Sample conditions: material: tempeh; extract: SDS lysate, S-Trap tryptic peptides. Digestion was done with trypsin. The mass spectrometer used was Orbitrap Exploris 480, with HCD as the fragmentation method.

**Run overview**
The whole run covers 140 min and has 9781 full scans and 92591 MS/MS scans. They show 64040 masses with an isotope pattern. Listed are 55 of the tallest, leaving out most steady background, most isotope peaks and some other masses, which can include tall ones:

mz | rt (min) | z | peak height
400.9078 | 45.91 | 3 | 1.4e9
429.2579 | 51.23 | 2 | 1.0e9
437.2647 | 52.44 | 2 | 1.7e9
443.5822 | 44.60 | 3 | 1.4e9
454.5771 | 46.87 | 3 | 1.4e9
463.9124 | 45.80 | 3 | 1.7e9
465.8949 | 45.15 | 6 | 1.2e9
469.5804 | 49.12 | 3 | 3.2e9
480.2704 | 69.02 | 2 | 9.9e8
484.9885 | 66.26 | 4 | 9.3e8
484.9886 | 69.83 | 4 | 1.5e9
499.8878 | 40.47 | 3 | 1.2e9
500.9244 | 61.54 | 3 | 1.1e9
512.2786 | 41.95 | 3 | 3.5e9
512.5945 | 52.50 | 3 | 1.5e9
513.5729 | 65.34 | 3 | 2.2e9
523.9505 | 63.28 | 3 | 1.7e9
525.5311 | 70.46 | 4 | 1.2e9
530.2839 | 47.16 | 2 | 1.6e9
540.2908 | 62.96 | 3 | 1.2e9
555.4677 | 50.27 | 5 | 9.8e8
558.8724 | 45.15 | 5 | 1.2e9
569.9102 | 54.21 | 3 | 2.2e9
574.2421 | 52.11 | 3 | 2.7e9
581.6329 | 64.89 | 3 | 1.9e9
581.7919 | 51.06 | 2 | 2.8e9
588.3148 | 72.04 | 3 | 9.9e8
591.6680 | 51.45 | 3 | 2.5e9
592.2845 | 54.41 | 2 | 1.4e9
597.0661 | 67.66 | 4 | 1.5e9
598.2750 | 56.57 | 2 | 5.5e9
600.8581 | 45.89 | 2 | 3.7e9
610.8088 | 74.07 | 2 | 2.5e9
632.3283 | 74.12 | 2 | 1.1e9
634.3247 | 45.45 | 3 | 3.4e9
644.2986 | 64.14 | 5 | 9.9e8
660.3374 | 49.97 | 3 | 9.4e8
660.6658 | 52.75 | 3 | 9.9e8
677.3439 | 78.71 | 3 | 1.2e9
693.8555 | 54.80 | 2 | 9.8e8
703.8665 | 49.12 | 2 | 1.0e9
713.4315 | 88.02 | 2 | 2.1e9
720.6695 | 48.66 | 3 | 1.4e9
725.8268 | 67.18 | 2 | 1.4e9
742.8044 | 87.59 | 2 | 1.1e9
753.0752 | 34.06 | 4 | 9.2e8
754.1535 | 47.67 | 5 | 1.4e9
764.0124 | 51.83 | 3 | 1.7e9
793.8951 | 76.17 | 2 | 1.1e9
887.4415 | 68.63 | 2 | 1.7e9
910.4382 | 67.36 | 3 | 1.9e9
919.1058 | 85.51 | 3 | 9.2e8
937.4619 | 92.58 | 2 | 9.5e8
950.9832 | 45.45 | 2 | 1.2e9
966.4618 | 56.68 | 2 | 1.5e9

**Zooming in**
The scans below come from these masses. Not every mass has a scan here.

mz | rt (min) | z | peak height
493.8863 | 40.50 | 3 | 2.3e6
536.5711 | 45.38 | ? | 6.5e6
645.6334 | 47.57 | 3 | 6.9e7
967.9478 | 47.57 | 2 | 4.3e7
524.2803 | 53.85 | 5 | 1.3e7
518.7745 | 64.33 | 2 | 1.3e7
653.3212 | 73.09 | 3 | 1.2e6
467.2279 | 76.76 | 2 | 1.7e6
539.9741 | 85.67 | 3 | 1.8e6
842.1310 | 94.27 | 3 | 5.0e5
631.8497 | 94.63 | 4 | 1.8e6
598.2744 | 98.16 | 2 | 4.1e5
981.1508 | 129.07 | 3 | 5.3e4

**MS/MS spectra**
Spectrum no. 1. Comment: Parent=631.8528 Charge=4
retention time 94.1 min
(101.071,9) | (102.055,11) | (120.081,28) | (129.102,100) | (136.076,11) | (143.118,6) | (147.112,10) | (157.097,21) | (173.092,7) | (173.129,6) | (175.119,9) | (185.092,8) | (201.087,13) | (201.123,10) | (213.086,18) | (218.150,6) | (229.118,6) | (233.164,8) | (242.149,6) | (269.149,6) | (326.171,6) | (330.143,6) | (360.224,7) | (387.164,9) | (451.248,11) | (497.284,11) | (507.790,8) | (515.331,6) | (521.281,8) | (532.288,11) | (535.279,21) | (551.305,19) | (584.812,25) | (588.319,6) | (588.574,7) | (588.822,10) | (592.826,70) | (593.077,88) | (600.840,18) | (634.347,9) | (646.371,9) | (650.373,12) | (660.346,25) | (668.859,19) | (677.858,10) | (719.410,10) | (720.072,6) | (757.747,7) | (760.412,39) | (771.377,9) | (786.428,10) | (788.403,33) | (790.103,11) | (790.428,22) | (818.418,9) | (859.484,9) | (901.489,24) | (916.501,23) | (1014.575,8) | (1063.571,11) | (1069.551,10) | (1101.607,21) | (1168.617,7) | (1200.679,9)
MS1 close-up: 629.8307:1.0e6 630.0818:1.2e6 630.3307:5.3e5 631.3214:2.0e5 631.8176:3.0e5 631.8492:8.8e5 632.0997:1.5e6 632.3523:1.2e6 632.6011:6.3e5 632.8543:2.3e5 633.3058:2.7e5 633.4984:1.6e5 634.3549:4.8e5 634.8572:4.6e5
What each peak is: 147.112 (y1 +K), 218.150 (y2 +A), 360.224 (y4 +AA), 497.284 (y5 +H), 660.346 (y6 +Y), 788.403 (y7 +Q), 901.489 (y8 +L), 451.248 (y8 2+), 1014.575 (y9 +L), 507.790 (y9 2+), 1101.607 (y10 +S), 551.305 (y10 2+), 1200.679 (y11 +V), 600.840 (y11 2+), 650.373 (y12 2+ +V), 719.410 (y20 3+), 757.747 (y21 3+ +D), 790.103 (y22 3+ +P), 592.826 (y22 4+), 157.097 (b2 +GV), 201.123 (y2-NH3), 771.377 (y7-NH3), 129.102 (a2), 326.171 (int PDL), 101.071 (imm(Q)), 102.055 (imm(E)), 136.076 (imm(Y)), 593.077 (y22 4+ 13C)
Possible peptides: {"GVPDLSKLTNAEVVSLLQYHAAAK": "90%"}

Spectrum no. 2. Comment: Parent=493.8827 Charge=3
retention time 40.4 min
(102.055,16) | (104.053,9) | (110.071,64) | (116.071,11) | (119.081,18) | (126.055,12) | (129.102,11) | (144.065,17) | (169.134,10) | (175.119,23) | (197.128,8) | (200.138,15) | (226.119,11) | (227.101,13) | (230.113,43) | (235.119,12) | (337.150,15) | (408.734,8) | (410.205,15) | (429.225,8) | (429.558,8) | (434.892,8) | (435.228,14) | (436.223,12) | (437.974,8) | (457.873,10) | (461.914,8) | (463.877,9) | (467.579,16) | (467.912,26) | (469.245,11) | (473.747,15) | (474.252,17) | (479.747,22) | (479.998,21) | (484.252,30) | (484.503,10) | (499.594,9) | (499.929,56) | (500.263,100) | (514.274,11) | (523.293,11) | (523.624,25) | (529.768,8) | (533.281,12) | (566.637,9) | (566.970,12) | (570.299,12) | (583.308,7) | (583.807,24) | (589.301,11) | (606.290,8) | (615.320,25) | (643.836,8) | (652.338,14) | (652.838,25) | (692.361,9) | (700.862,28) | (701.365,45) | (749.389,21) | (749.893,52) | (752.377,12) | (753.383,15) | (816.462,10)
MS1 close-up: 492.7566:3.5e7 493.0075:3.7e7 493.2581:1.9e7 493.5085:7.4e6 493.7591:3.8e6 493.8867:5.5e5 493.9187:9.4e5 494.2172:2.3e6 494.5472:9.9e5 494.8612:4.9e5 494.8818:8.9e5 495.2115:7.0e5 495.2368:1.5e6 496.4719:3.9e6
What each peak is: -
Possible peptides: no confident match

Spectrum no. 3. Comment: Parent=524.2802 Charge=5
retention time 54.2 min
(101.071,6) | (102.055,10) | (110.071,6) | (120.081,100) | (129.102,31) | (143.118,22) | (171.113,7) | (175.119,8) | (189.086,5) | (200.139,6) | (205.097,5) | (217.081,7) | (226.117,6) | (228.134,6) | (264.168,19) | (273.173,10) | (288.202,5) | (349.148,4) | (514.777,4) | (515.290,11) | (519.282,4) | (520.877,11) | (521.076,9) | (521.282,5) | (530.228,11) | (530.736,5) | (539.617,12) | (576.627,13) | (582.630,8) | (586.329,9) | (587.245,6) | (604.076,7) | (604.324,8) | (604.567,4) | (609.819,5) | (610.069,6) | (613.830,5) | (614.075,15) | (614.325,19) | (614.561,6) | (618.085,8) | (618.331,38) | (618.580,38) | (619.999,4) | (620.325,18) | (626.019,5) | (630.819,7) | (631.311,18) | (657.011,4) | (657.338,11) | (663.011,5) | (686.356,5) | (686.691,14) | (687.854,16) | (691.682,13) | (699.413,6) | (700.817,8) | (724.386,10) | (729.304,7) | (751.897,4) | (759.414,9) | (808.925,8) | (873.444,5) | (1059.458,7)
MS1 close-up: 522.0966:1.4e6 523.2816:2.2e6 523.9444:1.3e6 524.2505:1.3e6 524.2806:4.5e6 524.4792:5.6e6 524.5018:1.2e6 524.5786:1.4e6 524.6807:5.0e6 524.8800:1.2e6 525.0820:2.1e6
What each peak is: -
Possible peptides: no confident match

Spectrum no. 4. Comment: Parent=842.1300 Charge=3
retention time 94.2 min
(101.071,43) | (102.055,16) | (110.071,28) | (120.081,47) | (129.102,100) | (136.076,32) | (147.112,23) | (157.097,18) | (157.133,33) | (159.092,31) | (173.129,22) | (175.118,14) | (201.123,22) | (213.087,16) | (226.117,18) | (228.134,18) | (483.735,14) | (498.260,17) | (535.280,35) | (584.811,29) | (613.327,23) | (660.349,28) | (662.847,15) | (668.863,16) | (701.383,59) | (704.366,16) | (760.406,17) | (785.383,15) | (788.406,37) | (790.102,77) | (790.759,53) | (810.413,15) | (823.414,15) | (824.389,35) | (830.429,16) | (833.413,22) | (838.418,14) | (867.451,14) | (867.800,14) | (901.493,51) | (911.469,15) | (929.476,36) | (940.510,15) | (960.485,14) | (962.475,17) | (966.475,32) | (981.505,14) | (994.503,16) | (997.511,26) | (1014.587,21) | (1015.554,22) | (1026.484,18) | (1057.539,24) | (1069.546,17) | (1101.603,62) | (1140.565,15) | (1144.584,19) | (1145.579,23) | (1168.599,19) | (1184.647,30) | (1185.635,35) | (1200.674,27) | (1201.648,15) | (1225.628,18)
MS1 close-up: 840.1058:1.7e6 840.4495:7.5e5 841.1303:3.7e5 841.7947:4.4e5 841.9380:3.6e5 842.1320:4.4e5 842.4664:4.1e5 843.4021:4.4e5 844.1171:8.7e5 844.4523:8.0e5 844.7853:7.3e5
The same neutral mass as scan 1, in a different charge state and at about the same time. Shared peaks include scan 1's y1, y6, y7, y8, y9, y10, y11 and y22 3+.
What each peak is: 147.112 (y1 +K), 660.349 (y6), 788.406 (y7 +Q), 901.493 (y8 +L), 1014.587 (y9 +L), 1101.603 (y10 +S), 1200.674 (y11 +V), 1184.647 (y22 2+), 790.102 (y22 3+), 157.097 (b2 +GV), 1225.628 (b12), 613.327 (b12 2+), 662.847 (b13 2+ +V), 201.123 (y2-NH3), 129.102 (a2), 101.071 (imm(Q)), 102.055 (imm(E)), 110.071 (imm(H)), 136.076 (imm(Y))
Possible peptides: {"GVPDLSKLTNAEVVSLLQYHAAAK": "90%"}

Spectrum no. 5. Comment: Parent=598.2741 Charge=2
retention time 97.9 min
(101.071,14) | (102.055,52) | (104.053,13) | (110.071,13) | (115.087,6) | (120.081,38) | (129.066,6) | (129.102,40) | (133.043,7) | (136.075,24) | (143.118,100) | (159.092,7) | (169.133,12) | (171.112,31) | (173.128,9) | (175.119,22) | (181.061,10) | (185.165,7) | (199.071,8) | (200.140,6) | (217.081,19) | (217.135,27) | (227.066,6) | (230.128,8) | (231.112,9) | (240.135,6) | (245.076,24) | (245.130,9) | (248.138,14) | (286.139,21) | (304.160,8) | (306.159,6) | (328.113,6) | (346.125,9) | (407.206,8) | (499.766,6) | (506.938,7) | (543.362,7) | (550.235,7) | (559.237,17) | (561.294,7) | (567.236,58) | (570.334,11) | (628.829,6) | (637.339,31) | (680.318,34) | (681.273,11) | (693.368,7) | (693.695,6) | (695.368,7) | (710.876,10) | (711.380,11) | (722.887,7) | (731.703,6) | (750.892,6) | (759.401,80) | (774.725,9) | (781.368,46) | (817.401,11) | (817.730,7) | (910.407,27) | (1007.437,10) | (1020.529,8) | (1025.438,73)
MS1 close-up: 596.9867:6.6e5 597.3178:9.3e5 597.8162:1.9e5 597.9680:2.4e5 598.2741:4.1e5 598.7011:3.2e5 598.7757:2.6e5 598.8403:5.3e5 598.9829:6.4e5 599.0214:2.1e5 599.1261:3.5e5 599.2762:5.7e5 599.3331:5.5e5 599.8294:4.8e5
What each peak is: 175.119 (y1 +R), 306.159 (y2 +M), 407.206 (y3 +T), 567.236 (y4 +C[+57.0215]), 680.318 (y5 +I), 781.368 (y6 +T), 910.407 (y7 +E), 1025.438 (y8 +D), 171.112 (b2 +GI), 286.139 (b3 +D), 143.118 (a2), 328.113 (int DET-H2O), 346.125 (int DET), 102.055 (imm(E)), 104.053 (imm(M)), 133.043 (imm(C(cam)))
Possible peptides: {"GIDETIC[+57.0215]TMR": "99%"}

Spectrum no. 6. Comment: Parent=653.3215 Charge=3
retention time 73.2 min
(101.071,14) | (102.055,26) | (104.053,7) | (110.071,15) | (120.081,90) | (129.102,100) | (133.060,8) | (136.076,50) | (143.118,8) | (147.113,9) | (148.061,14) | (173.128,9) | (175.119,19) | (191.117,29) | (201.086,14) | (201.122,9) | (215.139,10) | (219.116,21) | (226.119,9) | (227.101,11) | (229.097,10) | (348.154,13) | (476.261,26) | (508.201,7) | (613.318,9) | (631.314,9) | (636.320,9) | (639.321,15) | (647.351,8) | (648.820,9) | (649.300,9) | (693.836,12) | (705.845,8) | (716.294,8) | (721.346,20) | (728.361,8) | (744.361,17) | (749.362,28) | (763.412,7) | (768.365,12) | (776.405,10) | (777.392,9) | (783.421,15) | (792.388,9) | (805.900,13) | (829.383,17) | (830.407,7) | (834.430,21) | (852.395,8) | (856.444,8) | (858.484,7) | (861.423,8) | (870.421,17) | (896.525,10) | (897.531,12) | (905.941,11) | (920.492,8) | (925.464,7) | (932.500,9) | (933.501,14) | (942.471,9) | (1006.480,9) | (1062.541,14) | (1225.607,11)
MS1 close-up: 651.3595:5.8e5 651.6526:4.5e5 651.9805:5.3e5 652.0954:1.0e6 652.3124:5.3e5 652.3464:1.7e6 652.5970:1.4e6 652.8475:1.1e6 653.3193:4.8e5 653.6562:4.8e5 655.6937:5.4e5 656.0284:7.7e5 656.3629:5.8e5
What each peak is: 175.119 (y1 +R), 721.346 (y6), 834.430 (y7 +L), 933.501 (y8 +V), 1062.541 (y9 +E), 1225.607 (y10 +Y), 648.820 (y11 2+ +A), 705.845 (y12 2+ +N), 749.362 (y13 2+ +S), 805.900 (y14 2+ +I), 870.421 (y15 2+ +E), 905.941 (y16 2+ +A), 219.116 (b2 +FA), 348.154 (b3 +E), 861.423 (y15-H2O 2+), 191.117 (a2), 173.128 (int IS-CO), 201.086 (int AE), 201.122 (int IS), 102.055 (imm(E)), 120.081 (imm(F)), 136.076 (imm(Y))
Possible peptides: {"FAEISNAYEVLSDSEKR": "99%"}

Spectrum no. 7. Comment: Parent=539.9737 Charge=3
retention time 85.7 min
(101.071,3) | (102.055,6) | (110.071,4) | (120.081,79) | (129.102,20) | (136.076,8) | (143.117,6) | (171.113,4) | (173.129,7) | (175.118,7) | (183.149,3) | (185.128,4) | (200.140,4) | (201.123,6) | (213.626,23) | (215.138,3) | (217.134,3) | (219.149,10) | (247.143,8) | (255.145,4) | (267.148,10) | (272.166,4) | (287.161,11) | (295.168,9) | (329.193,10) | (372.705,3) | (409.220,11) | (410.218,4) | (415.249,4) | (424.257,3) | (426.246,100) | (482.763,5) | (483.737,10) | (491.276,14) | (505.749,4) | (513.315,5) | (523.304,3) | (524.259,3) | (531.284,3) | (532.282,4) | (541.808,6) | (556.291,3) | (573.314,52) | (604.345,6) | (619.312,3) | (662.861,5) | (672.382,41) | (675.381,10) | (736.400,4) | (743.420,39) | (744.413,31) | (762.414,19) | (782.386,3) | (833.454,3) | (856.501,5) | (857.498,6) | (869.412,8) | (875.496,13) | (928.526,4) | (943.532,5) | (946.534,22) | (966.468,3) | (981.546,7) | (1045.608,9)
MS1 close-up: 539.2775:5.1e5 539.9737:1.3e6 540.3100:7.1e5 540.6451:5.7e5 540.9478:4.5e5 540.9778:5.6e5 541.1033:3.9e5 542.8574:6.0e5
What each peak is: 175.118 (y1 +R), 329.193 (y3 +GP), 426.246 (y4 +P), 213.626 (y4 2+), 573.314 (y5 +F), 287.161 (y5 2+), 672.382 (y6 +V), 743.420 (y7 +A), 856.501 (y8 +L), 943.532 (y9 +S), 200.140 (b2 +AK), 604.345 (b6), 675.381 (b7 +A), 762.414 (b8 +S), 875.496 (b9 +L), 946.534 (b10 +A), 1045.608 (b11 +V), 523.304 (b11 2+), 255.145 (y2-NH3), 409.220 (y4-NH3), 556.291 (y5-NH3), 120.081 (b3-H2O 2+), 372.705 (b8-H2O 2+), 928.526 (b10-H2O), 143.117 (int AV-CO), 171.113 (int AV), 173.129 (int SI-CO), 185.128 (int IA), 201.123 (int SI), 219.149 (int VF-CO), 247.143 (int VF)
Possible peptides: {"AKGFSIASLAVFPGPR": "98%"}

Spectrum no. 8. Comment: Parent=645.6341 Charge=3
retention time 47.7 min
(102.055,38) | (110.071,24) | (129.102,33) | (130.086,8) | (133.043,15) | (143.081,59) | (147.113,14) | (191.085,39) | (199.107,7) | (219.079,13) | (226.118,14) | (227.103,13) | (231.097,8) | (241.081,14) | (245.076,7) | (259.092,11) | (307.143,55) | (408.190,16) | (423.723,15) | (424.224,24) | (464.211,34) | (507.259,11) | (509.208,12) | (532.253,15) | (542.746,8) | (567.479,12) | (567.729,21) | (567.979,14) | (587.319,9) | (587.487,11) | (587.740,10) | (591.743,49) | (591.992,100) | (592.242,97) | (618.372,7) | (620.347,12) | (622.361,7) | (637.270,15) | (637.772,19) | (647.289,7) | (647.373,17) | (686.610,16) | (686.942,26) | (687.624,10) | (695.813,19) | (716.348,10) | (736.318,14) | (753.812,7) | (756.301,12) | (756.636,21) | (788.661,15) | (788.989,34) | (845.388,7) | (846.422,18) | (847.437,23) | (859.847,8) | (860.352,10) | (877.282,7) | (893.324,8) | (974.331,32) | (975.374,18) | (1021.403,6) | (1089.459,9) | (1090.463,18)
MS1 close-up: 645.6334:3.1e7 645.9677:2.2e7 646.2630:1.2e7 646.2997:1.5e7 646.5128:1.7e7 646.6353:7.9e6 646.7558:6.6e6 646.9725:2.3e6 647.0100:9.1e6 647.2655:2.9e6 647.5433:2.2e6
What each peak is: 147.113 (y1 +K), 307.143 (y2 +C[+57.0215]), 408.190 (y3 +T), 507.259 (y4 +V), 620.347 (y5 +L), 423.723 (y7 2+ +PE), 716.348 (b6), 845.388 (b7 +E), 1089.459 (b9 +ED), 129.102 (y1-H2O), 130.086 (y1-NH3), 102.055 (imm(E)), 133.043 (imm(C(cam)))
Possible peptides: {"KETEVEEEDPELVTC[+57.0215]K": "90%"}

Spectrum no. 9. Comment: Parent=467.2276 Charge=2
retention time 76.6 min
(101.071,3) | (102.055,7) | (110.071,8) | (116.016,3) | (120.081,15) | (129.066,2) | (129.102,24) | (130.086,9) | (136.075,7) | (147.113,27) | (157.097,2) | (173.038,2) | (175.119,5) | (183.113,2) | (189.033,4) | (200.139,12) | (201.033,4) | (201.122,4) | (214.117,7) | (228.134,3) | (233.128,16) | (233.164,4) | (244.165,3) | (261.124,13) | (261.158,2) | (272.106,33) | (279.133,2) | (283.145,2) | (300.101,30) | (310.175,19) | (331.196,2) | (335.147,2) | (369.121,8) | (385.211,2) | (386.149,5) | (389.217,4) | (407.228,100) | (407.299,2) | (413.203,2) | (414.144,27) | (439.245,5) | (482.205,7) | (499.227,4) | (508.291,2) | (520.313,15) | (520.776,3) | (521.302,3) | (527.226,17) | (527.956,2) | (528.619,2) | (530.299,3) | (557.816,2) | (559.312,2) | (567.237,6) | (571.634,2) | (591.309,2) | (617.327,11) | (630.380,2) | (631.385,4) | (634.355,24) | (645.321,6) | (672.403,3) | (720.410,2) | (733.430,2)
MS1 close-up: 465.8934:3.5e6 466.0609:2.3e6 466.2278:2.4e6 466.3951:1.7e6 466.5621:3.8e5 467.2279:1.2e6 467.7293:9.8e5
What each peak is: 147.113 (y1 +K), 310.175 (y2 +Y), 407.228 (y3 +P), 520.313 (y4 +I), 634.355 (y5 +N), 733.430 (y6 +V), 201.033 (b2 +C[+39.9949]G), 300.101 (b3 +V), 414.144 (b4 +N), 527.226 (b5 +I), 129.102 (y1-H2O), 130.086 (y1-NH3), 389.217 (y3-H2O), 617.327 (y5-NH3), 116.016 (a1), 173.038 (a2), 272.106 (a3), 386.149 (a4), 157.097 (int GV), 200.139 (int NI-CO), 214.117 (int VN), 228.134 (int NI), 233.128 (int PY-CO), 261.124 (int PY), 136.075 (imm(Y))
Possible peptides: {"C[+39.9949]GVNIPYK": "75%", "another sequence or form": "25%"}

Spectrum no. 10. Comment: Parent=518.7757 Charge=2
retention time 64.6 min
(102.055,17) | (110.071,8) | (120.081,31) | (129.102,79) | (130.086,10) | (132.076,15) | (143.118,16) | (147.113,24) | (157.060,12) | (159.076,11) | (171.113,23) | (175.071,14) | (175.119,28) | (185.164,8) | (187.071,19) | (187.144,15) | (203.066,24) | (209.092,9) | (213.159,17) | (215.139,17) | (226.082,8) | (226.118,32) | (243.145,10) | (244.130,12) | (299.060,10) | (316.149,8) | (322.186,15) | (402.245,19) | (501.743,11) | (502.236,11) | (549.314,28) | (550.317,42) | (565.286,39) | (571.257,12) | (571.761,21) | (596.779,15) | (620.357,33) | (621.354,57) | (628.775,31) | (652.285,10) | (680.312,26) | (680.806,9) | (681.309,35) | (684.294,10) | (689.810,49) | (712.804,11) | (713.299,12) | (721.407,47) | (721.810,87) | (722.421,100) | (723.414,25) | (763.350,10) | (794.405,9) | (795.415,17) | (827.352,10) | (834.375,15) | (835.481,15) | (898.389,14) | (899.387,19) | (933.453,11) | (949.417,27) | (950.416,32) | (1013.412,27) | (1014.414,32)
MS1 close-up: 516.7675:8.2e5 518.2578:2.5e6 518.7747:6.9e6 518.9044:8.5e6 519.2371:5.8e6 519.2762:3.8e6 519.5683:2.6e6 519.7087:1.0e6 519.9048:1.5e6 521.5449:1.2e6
What each peak is: 175.119 (y1 +R), 402.245 (y4 +GGI), 549.314 (y5 +F), 620.357 (y6 +A), 203.066 (b2 +SD), 316.149 (b3 +I), 175.071 (a2), 120.081 (imm(F))
Possible peptides: {"SDITAFGGIR": "90%"}

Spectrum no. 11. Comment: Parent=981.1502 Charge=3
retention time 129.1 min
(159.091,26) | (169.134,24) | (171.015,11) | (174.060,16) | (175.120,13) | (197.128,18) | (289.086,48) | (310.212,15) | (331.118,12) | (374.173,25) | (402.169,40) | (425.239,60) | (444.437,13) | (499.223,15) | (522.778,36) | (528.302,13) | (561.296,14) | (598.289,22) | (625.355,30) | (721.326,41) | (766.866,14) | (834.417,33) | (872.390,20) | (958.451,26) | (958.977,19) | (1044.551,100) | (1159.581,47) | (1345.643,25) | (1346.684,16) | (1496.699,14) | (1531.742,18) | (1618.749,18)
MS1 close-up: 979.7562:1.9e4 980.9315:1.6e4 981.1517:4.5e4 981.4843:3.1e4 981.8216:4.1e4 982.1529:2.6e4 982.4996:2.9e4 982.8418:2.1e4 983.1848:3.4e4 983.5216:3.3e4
What each peak is: 175.120 (y1 +R), 561.296 (y5), 721.326 (y6 +C[+57.0215]), 834.417 (y7 +L), 1044.551 (y9 +PL), 522.778 (y9 2+), 1159.581 (y10 +D), 1345.643 (y11 +W), 1531.742 (y13 +GE), 1618.749 (y14 +S), 958.451 (y17 2+ +PSL), 174.060 (b1 +[+42.0106]-M), 289.086 (b2 +D), 402.169 (b3 +L), 499.223 (b4 +P), 598.289 (b5 +V), 374.173 (a3), 169.134 (int PV-CO), 197.128 (int PV), 310.212 (int LPV), 425.239 (int DLPV), 625.355 (int PVIDLS), 159.091 (imm(W))
Possible peptides: {"[+42.0106]-MDLPVIDLSPSLSGEWDPLLC[+57.0215]AEVSR": "99%"}

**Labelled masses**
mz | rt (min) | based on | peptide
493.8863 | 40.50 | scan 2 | unknown
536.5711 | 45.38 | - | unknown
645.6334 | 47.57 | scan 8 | KETEVEEEDPELVTC[+57.0215]K
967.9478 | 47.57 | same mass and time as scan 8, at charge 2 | KETEVEEEDPELVTC[+57.0215]K
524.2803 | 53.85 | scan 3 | unknown
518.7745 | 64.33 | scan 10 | SDITAFGGIR
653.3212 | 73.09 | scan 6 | FAEISNAYEVLSDSEKR
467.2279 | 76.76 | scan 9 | C[+39.9949]GVNIPYK (uncertain)
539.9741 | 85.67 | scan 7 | AKGFSIASLAVFPGPR
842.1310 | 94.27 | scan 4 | GVPDLSKLTNAEVVSLLQYHAAAK
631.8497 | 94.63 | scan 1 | GVPDLSKLTNAEVVSLLQYHAAAK
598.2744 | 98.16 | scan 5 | GIDETIC[+57.0215]TMR
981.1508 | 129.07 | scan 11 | [+42.0106]-MDLPVIDLSPSLSGEWDPLLC[+57.0215]AEVSR